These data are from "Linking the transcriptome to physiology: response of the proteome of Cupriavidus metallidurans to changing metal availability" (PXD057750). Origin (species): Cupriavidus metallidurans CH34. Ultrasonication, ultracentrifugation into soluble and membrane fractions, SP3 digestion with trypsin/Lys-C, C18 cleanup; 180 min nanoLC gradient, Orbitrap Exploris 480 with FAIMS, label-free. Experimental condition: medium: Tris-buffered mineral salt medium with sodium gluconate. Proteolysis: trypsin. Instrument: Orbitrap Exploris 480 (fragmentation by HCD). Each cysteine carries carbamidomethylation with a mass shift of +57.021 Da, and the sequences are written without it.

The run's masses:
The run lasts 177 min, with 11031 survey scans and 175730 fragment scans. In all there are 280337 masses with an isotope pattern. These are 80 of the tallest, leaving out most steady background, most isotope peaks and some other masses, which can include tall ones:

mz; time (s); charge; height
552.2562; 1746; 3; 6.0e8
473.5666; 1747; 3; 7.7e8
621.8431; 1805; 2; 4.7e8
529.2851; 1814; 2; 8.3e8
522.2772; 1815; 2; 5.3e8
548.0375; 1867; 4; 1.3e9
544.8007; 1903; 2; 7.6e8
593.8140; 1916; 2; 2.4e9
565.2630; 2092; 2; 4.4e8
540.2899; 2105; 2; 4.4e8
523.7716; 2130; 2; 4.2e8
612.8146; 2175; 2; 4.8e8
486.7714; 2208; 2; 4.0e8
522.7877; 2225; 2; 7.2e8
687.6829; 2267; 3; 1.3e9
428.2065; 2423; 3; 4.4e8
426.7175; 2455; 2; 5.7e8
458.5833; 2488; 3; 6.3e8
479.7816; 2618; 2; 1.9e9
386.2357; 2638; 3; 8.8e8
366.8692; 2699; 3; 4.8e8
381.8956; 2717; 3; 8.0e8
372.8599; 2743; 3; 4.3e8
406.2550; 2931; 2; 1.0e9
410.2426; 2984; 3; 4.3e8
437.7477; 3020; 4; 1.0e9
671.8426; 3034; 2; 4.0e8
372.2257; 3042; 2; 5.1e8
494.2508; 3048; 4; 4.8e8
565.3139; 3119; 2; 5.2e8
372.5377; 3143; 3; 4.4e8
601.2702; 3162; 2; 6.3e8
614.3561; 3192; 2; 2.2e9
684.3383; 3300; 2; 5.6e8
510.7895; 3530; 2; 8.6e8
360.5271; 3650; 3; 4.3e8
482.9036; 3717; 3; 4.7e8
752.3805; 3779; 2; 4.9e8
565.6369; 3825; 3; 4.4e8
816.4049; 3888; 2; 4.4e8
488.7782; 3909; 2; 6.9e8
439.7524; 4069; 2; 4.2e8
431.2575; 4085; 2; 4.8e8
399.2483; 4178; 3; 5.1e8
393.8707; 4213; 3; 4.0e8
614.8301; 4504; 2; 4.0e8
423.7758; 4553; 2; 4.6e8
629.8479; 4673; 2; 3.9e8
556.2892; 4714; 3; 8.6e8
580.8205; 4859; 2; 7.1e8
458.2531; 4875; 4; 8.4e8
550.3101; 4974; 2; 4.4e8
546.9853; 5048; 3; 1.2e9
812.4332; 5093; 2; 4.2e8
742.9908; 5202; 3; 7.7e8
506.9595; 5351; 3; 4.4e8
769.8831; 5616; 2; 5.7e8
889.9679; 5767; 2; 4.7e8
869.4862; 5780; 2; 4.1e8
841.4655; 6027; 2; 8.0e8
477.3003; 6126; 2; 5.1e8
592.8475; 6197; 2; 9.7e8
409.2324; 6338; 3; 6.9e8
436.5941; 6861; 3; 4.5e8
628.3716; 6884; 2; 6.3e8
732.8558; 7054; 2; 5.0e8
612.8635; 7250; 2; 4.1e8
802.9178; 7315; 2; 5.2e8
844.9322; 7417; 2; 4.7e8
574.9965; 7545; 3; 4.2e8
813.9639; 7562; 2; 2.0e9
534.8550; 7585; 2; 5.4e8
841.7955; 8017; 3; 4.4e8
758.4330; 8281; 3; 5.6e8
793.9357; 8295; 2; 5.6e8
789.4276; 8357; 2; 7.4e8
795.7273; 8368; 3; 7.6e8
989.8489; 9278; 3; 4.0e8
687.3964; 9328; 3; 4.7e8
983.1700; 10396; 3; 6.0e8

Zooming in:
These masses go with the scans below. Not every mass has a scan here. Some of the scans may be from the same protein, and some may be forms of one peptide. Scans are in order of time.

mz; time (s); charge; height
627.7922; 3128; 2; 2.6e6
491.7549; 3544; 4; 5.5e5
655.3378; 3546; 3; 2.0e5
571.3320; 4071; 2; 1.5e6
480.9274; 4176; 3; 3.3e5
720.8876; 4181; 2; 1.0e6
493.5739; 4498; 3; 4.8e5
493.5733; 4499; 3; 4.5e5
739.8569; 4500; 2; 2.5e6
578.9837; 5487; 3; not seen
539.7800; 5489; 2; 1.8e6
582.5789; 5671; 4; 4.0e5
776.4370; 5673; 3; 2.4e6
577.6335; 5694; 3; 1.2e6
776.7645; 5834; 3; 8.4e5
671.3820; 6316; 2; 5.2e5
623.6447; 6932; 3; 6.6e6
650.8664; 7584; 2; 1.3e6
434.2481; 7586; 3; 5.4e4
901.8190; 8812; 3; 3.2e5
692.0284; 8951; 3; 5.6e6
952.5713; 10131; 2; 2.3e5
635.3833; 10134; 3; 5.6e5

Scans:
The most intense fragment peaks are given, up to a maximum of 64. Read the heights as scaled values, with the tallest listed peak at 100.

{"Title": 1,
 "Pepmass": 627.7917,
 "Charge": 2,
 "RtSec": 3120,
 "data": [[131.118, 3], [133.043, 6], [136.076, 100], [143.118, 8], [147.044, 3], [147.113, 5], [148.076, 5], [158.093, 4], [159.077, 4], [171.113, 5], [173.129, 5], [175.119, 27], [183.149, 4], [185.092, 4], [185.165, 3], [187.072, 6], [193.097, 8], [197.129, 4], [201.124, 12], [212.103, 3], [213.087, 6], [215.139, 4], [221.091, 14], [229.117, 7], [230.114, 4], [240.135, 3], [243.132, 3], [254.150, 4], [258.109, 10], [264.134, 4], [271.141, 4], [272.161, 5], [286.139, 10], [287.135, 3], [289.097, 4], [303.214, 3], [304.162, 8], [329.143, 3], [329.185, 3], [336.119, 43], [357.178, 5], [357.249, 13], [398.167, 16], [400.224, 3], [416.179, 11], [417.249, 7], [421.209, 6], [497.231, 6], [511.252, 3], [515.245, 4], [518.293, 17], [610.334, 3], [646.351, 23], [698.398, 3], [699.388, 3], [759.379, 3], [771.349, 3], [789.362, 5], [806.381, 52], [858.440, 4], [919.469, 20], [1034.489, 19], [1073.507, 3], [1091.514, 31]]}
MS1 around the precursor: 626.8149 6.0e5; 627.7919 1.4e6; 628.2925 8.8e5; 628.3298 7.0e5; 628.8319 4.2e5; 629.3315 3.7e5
Ranking:
  YGDLCQTLER - 99%
Protein: 2-octaprenyl-6-methoxyphenol hydroxylase, FAD/NAD(P)-binding protein (ubiH, Q1LRB0)
Assignments:
175.119	y1
304.162	y2
417.249	y3
518.293	y4
646.351	y5
806.381	y6
919.469	y7
1034.489	y8
1091.514	y9
221.091	b2
336.119	b3
158.093	y1-NH3
287.135	y2-NH3
789.362	y6-NH3
1073.507	y9-H2O
193.097	a2
197.129	internal TL-H2O
201.124	internal DL-CO
212.103	internal QT-H2O
215.139	internal TL
229.117	internal DL
230.114	internal QT
243.132	internal LE
286.139	internal GDL
289.097	internal CQ
133.043	imm C(cam)
136.076	imm Y

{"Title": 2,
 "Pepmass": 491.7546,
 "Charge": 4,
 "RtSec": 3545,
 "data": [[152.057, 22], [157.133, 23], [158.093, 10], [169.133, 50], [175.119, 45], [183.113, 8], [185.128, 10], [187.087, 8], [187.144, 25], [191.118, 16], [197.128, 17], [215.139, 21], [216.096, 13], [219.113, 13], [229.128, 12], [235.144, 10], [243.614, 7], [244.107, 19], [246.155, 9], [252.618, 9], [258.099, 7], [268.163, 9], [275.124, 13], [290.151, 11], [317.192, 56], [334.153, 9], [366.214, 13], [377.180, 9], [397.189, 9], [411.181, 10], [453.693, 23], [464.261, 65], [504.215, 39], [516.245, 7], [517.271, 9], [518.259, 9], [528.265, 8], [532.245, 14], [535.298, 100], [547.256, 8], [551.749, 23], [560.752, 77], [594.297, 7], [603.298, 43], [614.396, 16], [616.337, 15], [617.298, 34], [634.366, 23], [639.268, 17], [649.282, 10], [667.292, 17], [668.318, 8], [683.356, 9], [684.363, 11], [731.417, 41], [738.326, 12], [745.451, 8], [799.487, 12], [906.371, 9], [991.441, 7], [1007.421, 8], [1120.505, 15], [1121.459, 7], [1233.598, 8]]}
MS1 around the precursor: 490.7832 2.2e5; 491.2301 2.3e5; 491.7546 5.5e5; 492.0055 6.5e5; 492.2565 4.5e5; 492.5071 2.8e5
Ranking:
  LTGTSHAEHEGLPVAFAAR - 99%
Protein: 2-octaprenyl-6-methoxyphenol hydroxylase, FAD/NAD(P)-binding protein (ubiH, Q1LRB0)
Assignments:
175.119	y1
246.155	y2
317.192	y3
464.261	y4
535.298	y5
634.366	y6
731.417	y7
366.214	y7++
684.363	y13++
215.139	b2
532.245	b10++
1120.505	b11
560.752	b11++
1233.598	b12
617.298	b12++
158.093	y1-NH3
229.128	y2-NH3
197.128	b2-H2O
290.151	b6-H2O++
551.749	b11-H2O++
187.144	a2
191.118	internal AF-CO
219.113	internal AF
268.163	internal GLP

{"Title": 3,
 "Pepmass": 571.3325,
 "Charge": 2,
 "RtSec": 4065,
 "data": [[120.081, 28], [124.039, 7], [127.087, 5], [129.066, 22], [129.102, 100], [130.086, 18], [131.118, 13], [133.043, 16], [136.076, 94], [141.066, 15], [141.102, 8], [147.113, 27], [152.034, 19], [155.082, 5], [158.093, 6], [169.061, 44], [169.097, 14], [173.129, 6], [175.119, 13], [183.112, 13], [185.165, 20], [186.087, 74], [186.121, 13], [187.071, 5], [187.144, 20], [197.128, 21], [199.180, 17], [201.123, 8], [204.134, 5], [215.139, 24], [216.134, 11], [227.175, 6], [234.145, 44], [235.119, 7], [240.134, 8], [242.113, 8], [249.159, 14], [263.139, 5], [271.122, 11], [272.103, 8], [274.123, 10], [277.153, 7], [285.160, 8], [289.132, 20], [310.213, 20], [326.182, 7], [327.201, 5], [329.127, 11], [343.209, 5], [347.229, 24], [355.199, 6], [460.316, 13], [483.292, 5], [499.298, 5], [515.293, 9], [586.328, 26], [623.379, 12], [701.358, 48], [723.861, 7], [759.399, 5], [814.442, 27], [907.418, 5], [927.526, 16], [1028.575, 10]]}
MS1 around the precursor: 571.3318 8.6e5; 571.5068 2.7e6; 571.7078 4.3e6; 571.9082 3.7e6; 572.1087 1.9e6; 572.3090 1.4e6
Ranking:
  ITLIDAATPAR - 99%
Protein: 2-octaprenyl-6-methoxyphenol hydroxylase, FAD/NAD(P)-binding protein (ubiH, Q1LRB0)
Assignments:
175.119	y1
343.209	y3
515.293	y5
586.328	y6
701.358	y7
814.442	y8
927.526	y9
1028.575	y10
215.139	b2
158.093	y1-NH3
326.182	y3-NH3
197.128	b2-H2O
310.213	b3-H2O
187.144	a2

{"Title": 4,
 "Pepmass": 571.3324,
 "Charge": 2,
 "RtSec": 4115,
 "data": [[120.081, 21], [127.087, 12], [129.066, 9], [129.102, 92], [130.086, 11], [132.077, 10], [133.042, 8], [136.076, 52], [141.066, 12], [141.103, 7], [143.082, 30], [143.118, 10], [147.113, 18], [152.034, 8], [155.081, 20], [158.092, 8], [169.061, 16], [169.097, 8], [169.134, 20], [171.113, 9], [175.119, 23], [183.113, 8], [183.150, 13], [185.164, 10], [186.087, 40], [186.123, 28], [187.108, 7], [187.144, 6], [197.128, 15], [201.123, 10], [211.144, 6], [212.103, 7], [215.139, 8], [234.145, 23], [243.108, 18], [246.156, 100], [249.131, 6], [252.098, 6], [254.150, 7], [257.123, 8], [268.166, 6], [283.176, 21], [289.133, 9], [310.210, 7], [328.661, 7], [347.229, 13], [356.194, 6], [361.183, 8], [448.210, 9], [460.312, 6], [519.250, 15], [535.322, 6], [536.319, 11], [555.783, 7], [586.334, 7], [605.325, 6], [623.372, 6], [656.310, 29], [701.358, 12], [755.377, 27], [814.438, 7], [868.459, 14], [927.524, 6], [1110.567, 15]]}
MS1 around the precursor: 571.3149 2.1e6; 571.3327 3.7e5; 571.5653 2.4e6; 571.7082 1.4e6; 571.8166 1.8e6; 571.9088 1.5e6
The same precursor as scan 3. The peaks in common include that scan's b2, y1, y6, y7, y8 and y9.
Ranking:
  ITLIDAATPAR - 99%
Protein: 2-octaprenyl-6-methoxyphenol hydroxylase, FAD/NAD(P)-binding protein (ubiH, Q1LRB0)
Assignments:
175.119	y1
246.156	y2
586.334	y6
701.358	y7
814.438	y8
927.524	y9
215.139	b2
158.092	y1-NH3
197.128	b2-H2O
310.210	b3-H2O
187.144	a2

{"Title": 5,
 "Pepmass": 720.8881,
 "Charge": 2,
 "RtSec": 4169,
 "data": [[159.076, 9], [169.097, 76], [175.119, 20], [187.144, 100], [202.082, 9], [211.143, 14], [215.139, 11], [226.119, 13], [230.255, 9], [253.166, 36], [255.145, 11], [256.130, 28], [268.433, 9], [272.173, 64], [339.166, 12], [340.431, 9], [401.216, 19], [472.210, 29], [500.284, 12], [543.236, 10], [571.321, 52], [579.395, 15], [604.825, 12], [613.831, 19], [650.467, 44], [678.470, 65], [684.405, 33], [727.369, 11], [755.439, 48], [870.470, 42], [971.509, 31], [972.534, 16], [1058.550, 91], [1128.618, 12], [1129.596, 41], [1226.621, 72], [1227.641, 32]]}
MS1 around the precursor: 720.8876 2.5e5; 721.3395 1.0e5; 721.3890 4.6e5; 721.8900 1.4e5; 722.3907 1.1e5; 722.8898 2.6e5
Ranking:
  TLPASTDALAVEPR - 99%
Protein: 2-octaprenyl-6-methoxyphenol hydroxylase, FAD/NAD(P)-binding protein (ubiH, Q1LRB0)
Assignments:
175.119	y1
272.173	y2
401.216	y3
500.284	y4
571.321	y5
684.405	y6
755.439	y7
971.509	y9
1058.550	y10
1129.596	y11
1226.621	y12
613.831	y12++
215.139	b2
870.470	b9
255.145	y2-NH3
604.825	y12-H2O++
187.144	a2
159.076	internal AS
169.097	internal PA
211.143	internal LP
256.130	internal PAS

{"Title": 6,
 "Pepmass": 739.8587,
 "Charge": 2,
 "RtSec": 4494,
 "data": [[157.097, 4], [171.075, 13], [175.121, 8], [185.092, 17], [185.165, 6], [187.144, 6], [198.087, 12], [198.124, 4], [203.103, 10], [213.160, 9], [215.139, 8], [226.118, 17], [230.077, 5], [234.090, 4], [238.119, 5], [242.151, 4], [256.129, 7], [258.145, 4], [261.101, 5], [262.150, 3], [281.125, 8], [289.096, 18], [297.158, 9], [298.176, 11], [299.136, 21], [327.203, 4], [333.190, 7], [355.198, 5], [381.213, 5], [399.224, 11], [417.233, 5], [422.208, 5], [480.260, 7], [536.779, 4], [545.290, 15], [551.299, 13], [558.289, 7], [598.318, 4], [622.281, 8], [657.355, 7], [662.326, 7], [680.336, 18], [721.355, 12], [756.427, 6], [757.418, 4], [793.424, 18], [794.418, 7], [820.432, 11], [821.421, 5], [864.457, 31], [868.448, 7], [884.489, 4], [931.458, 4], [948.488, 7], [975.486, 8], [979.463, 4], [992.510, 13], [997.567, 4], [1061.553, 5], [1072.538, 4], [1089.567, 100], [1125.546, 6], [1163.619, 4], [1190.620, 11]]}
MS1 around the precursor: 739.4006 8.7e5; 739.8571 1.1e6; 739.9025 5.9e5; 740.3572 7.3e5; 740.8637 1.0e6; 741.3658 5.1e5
Ranking:
  AGCTPQALEAFASR - 99%
Protein: 2-octaprenyl-6-methoxyphenol hydroxylase, FAD/NAD(P)-binding protein (ubiH, Q1LRB0)
Assignments:
175.121	y1
262.150	y2
333.190	y3
480.260	y4
551.299	y5
680.336	y6
793.424	y7
864.457	y8
992.510	y9
1089.567	y10
545.290	y10++
1190.620	y11
289.096	b3
662.326	y6-H2O
975.486	y9-NH3
1072.538	y10-NH3
536.779	y10-NH3++
261.101	a3
198.124	internal PQ-CO
226.118	internal PQ
297.158	internal PQA
Probable co-eluting peptide: TTLTLQVVAEM[Oxidation]QK [z=2] - b2 203.103, b4 417.233, y3 422.208, y6 721.355, y8 948.488

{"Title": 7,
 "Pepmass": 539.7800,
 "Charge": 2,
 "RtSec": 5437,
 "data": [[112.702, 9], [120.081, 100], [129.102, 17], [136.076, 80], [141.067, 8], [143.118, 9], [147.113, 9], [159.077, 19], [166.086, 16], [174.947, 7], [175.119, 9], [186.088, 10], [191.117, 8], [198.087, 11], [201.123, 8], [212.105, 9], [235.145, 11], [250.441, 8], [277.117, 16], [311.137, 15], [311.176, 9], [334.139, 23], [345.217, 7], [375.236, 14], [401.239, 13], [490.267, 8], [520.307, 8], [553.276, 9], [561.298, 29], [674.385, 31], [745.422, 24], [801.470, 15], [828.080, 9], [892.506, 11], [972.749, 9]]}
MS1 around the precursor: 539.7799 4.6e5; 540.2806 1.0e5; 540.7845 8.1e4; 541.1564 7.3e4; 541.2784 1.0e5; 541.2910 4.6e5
Ranking:
  DAFALADSLR - 99%
Protein: 2-octaprenyl-6-methoxyphenol hydroxylase, FAD/NAD(P)-binding protein (ubiH, Q1LRB0)
Assignments:
175.119	y1
375.236	y3
490.267	y4
561.298	y5
674.385	y6
745.422	y7
892.506	y8
334.139	b3
159.077	a2
201.123	internal SL
120.081	imm F

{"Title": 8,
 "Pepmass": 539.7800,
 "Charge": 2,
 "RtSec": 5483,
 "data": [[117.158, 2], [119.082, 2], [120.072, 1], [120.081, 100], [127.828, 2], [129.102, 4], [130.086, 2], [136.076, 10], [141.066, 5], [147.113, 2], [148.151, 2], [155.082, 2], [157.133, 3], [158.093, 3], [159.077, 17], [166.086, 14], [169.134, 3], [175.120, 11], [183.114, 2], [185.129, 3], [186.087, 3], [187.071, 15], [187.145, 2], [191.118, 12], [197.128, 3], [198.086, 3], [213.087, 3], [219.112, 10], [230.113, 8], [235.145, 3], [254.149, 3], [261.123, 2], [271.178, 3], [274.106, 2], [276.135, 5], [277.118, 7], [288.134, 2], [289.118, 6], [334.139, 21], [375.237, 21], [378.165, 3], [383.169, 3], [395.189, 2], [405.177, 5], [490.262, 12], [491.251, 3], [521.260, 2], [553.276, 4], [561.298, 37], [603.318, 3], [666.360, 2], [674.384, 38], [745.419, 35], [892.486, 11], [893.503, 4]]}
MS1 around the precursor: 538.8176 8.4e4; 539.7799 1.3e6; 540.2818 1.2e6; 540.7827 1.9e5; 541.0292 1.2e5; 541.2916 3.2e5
The same precursor as scan 7. Shared peaks include scan 7's b3, y1, y3, y4, y5, y6, y7 and y8.
Ranking:
  DAFALADSLR - 99%
Protein: 2-octaprenyl-6-methoxyphenol hydroxylase, FAD/NAD(P)-binding protein (ubiH, Q1LRB0)
Assignments:
175.120	y1
375.237	y3
490.262	y4
561.298	y5
674.384	y6
745.419	y7
892.486	y8
187.071	b2
334.139	b3
405.177	b4
158.093	y1-NH3
271.178	y2-NH3
159.077	a2
157.133	internal AL-CO
185.129	internal AL
191.118	internal AF-CO
219.112	internal AF
120.081	imm F

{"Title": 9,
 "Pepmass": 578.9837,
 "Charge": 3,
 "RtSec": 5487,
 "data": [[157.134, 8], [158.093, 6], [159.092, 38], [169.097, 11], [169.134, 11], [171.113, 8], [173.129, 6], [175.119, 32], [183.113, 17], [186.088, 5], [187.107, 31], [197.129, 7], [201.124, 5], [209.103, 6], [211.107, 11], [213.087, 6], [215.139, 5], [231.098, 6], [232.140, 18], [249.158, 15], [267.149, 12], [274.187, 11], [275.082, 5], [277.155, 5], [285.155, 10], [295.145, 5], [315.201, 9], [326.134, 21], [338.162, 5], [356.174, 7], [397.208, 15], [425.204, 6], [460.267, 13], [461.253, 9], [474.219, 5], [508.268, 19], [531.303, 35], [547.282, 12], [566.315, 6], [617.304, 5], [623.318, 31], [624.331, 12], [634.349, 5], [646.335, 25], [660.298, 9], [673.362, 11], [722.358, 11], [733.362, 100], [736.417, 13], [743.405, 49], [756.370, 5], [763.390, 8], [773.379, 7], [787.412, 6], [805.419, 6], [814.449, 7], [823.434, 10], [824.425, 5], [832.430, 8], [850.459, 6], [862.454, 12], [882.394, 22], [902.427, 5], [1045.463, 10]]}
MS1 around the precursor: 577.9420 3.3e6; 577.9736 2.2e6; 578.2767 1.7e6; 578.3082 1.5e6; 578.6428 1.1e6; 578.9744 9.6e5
Ranking:
  HAFPLGLNAAPVTVDGR - 99%
Protein: 2-octaprenyl-6-methoxyphenol hydroxylase, FAD/NAD(P)-binding protein (ubiH, Q1LRB0)
Assignments:
175.119	y1
232.140	y2
547.282	y5
743.405	y7
814.449	y8
209.103	b2
356.174	b3
566.315	b5
623.318	b6
736.417	b7
850.459	b8
461.253	b9++
158.093	y1-NH3
338.162	b3-H2O
832.430	b8-H2O
285.155	internal GLN

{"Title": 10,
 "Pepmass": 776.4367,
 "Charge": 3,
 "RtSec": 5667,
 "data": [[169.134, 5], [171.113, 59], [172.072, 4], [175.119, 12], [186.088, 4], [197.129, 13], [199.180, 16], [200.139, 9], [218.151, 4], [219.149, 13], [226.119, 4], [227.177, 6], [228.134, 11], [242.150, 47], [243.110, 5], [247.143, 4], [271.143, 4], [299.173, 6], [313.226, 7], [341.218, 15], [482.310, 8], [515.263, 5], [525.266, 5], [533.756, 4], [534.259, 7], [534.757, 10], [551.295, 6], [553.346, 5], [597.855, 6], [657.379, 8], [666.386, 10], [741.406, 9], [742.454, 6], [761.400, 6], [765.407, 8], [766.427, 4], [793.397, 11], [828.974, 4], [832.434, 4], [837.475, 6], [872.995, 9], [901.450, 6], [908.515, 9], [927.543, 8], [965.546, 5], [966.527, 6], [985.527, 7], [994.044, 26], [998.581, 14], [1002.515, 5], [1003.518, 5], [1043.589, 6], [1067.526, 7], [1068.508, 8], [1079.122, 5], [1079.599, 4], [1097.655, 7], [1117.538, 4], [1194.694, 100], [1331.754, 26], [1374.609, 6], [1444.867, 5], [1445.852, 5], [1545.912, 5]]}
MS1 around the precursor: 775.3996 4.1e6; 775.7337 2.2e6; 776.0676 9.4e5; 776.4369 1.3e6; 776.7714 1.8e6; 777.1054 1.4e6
Ranking:
  VAAVGNAAQTLHPVAGQGLNLGLR - 99%
Protein: 2-octaprenyl-6-methoxyphenol hydroxylase, FAD/NAD(P)-binding protein (ubiH, Q1LRB0)
Assignments:
175.119	y1
742.454	y7
927.543	y9
998.581	y10
1097.655	y11
1194.694	y12
597.855	y12++
1331.754	y13
666.386	y13++
1444.867	y14
1545.912	y15
837.475	y16++
872.995	y17++
908.515	y18++
965.546	y19++
994.044	y20++
1043.589	y21++
171.113	b2
242.150	b3
341.218	b4
828.974	y16-NH3++
985.527	y20-NH3++
313.226	a4
169.134	internal PV-CO
172.072	internal GN
186.088	internal NA
197.129	internal PV
200.139	internal LN-CO
228.134	internal LN
243.110	internal GNA
271.143	internal VGN
299.173	internal QGL

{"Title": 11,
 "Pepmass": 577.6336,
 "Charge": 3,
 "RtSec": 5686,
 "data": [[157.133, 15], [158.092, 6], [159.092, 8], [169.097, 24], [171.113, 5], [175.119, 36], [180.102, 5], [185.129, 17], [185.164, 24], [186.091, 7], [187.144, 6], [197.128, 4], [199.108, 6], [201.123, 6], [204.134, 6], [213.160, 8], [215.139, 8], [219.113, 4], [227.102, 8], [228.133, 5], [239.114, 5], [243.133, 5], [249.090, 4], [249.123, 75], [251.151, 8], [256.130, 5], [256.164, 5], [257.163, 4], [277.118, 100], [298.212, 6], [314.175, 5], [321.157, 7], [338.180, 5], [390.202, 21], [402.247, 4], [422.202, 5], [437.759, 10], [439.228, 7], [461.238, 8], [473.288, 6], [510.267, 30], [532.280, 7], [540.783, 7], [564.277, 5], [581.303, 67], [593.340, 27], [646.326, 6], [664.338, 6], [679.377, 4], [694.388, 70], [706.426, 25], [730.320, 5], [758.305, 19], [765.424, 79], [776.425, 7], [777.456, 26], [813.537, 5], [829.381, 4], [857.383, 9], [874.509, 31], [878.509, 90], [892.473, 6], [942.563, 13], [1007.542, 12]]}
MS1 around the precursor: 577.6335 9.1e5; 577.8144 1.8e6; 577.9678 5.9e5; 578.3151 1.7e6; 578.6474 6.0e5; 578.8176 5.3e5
Ranking:
  LHGDDYGVPALGYVVR - 90%
Protein: 2-octaprenyl-6-methoxyphenol hydroxylase, FAD/NAD(P)-binding protein (ubiH, Q1LRB0)
Assignments:
175.119	y1
593.340	y5
706.426	y6
777.456	y7
874.509	y8
437.759	y8++
251.151	b2
758.305	b7
857.383	b8
158.092	y1-NH3
257.163	y2-NH3
646.326	y12-NH3++
730.320	a7
829.381	a8
Probable co-eluting peptide: FELALAATYR [z=2] - b2 277.118, y2 338.180, b3 390.202, y3 439.228, b4 461.238, y4 510.267, y5 581.303, y6 694.388, y7 765.424, y8 878.509

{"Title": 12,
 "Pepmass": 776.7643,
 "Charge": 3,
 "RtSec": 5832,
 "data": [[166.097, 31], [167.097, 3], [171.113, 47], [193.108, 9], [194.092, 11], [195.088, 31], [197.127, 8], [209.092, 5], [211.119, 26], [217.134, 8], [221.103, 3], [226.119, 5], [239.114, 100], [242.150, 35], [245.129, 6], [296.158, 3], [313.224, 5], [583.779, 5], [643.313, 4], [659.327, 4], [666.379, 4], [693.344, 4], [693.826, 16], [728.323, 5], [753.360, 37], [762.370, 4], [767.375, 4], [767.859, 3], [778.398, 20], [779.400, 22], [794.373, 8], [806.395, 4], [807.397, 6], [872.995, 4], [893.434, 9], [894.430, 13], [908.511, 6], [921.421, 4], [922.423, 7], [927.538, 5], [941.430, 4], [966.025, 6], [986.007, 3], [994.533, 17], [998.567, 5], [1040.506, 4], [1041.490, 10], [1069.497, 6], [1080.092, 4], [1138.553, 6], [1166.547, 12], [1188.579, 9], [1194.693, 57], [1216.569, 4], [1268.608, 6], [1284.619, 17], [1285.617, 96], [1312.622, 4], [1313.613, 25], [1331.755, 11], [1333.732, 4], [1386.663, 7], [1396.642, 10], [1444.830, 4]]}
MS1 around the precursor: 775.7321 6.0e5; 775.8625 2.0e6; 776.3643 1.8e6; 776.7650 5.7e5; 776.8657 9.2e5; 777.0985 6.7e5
Relative to scan 10, the neutral mass is about 0.98 Da heavier. The peaks in common include scan 10's b3, y9, y10, y12, y13, y13++, y17++ and y18++. Moved by the same mass, divided by the ion's charge: that scan's y19++ to 966.025, y20++ to 994.533.
Ranking:
  VAAVGN[Deamidated]AAQTLHPVAGQGLNLGLR - 90%
Protein: 2-octaprenyl-6-methoxyphenol hydroxylase, FAD/NAD(P)-binding protein (ubiH, Q1LRB0)
Assignments:
927.538	y9
998.567	y10
1194.693	y12
1331.755	y13
666.379	y13++
1444.830	y14
872.995	y17++
908.511	y18++
966.025	y19++
994.533	y20++
171.113	b2
242.150	b3

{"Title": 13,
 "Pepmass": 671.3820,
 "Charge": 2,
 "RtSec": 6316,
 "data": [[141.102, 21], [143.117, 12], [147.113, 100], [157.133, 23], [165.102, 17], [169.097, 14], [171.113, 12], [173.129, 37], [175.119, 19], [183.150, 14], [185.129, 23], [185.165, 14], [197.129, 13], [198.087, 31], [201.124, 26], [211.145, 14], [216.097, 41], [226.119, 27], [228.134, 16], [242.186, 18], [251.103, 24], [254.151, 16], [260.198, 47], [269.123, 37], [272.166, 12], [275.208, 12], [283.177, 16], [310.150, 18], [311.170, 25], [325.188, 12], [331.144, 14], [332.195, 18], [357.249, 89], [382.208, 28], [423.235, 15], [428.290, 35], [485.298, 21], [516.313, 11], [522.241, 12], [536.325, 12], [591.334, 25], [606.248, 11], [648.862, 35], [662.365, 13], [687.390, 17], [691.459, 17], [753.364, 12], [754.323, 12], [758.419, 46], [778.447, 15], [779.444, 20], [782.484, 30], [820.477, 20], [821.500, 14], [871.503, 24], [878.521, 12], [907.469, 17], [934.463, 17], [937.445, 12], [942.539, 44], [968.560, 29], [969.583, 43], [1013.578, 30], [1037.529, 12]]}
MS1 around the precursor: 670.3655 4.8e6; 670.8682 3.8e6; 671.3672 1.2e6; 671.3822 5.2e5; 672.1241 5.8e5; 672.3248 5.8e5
Ranking:
  GASLAALACVAPLK - 99%
Protein: 2-octaprenyl-6-methoxyphenol hydroxylase, FAD/NAD(P)-binding protein (ubiH, Q1LRB0)
Assignments:
147.113	y1
260.198	y2
357.249	y3
428.290	y4
687.390	y6
758.419	y7
871.503	y8
942.539	y9
1013.578	y10
216.097	b3
242.186	y2-H2O
198.087	b3-H2O
311.170	b4-H2O
382.208	b5-H2O
662.365	precursor-H2O++
331.144	internal ACV

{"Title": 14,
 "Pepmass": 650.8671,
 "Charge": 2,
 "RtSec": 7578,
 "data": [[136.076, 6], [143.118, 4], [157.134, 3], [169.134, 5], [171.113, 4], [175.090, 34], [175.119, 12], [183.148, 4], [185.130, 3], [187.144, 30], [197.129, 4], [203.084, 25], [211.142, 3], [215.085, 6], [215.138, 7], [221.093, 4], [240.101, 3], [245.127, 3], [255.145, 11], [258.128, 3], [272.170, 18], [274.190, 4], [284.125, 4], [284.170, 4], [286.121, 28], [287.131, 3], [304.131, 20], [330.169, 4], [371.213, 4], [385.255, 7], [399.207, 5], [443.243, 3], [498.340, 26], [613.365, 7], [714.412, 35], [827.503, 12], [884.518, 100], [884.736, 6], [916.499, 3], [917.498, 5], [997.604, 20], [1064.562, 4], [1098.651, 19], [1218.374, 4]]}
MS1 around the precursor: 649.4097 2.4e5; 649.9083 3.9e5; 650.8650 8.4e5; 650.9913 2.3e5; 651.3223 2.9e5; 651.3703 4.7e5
Ranking:
  AMTIGITDLLPR - 99%
Protein: 2-octaprenyl-6-methoxyphenol hydroxylase, FAD/NAD(P)-binding protein (ubiH, Q1LRB0)
Assignments:
175.119	y1
272.170	y2
385.255	y3
498.340	y4
613.365	y5
714.412	y6
827.503	y7
884.518	y8
997.604	y9
1098.651	y10
203.084	b2
304.131	b3
255.145	y2-NH3
286.121	b3-H2O
399.207	b4-H2O
175.090	a2
143.118	internal IG-CO
171.113	internal IG
183.148	internal LP-CO
187.144	internal TI-CO
197.129	internal TI-H2O
211.142	internal LP
215.138	internal TI

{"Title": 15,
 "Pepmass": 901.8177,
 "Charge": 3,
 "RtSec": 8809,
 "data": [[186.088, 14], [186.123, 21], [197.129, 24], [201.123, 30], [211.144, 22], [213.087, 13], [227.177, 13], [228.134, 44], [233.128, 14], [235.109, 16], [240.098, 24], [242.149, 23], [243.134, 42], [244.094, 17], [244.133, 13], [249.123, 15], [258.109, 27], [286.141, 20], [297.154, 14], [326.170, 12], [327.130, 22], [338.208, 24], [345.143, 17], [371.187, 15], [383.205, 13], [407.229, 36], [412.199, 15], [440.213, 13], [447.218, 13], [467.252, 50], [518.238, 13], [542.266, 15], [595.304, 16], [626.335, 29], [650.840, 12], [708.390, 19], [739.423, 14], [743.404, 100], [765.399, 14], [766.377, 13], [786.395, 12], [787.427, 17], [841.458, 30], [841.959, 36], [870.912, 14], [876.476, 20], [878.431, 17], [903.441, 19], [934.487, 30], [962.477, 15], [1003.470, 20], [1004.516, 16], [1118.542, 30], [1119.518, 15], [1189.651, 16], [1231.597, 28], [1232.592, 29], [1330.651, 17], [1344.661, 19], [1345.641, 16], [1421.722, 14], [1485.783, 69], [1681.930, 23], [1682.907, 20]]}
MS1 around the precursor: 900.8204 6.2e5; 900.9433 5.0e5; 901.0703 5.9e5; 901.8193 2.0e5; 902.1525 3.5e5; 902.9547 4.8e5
Ranking:
  [Gln->pyro-Glu]-QLLEQIGAWPVPAQAIEHIHVSQR - 99%
Protein: 2-octaprenyl-6-methoxyphenol hydroxylase, FAD/NAD(P)-binding protein (ubiH, Q1LRB0)
Assignments:
626.335	y5
739.423	y6
876.476	y7
1189.651	y10
1485.783	y13
743.404	y13++
1681.930	y15
841.458	y15++
934.487	y16++
338.208	b3
467.252	b4
595.304	b5
708.390	b6
765.399	b7
650.840	y11-NH3++
1004.516	b9-H2O
197.129	a2
242.149	internal IGA
297.154	internal PAQ
383.205	internal WPV
412.199	internal GAWP
841.959	y15++ isotope

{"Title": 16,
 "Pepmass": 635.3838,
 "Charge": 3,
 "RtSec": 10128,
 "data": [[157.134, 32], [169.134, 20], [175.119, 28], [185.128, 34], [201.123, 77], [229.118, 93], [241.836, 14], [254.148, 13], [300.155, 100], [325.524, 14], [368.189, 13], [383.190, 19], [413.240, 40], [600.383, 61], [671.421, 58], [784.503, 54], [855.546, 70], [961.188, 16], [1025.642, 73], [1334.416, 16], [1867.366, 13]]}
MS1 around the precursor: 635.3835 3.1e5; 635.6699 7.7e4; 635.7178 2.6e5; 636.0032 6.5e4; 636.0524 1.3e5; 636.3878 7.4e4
Ranking:
  DIAIVGGGPVGLALAAQLLR - 90%
Protein: 2-octaprenyl-6-methoxyphenol hydroxylase, FAD/NAD(P)-binding protein (ubiH, Q1LRB0)
Assignments:
175.119	y1
600.383	y5
671.421	y6
784.503	y7
855.546	y8
1025.642	y10
229.118	b2
300.155	b3
413.240	b4
201.123	a2
157.134	internal IA-CO
185.128	internal IA
254.148	internal GPV

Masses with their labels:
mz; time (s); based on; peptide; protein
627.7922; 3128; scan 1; YGDLCQTLER; ubiH
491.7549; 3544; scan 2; LTGTSHAEHEGLPVAFAAR; ubiH
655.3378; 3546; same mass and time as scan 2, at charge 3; LTGTSHAEHEGLPVAFAAR; ubiH
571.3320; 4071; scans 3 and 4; ITLIDAATPAR; ubiH
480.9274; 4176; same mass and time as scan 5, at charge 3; TLPASTDALAVEPR; ubiH
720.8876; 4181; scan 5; TLPASTDALAVEPR; ubiH
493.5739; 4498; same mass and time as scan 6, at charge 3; AGCTPQALEAFASR; ubiH
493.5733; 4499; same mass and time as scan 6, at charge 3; AGCTPQALEAFASR; ubiH
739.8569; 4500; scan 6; AGCTPQALEAFASR; ubiH
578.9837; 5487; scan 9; HAFPLGLNAAPVTVDGR; ubiH
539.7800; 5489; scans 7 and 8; DAFALADSLR; ubiH
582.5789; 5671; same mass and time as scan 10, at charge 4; VAAVGNAAQTLHPVAGQGLNLGLR; ubiH
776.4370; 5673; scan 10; VAAVGNAAQTLHPVAGQGLNLGLR; ubiH
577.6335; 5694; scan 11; LHGDDYGVPALGYVVR; ubiH
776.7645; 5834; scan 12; VAAVGN[Deamidated]AAQTLHPVAGQGLNLGLR; ubiH
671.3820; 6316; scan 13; GASLAALACVAPLK; ubiH
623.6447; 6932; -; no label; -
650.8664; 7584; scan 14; AMTIGITDLLPR; ubiH
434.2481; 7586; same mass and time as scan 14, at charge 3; AMTIGITDLLPR; ubiH
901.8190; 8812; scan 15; [Gln->pyro-Glu]-QLLEQIGAWPVPAQAIEHIHVSQR; ubiH
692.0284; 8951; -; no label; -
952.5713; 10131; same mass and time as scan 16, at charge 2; DIAIVGGGPVGLALAAQLLR; ubiH
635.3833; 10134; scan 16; DIAIVGGGPVGLALAAQLLR; ubiH

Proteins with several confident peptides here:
- Scans 1, 2, 3, 4, 5, 6, 7, 8, 9, 10, 11, 12, 13, 14, 15 and 16: 13 peptides of 2-octaprenyl-6-methoxyphenol hydroxylase, FAD/NAD(P)-binding protein (ubiH, Q1LRB0). These scans cover residues 2-35, 41-51, 67-90, 98-123, 163-181, 296-360, 366-377 and 391-404 of its 417 residues.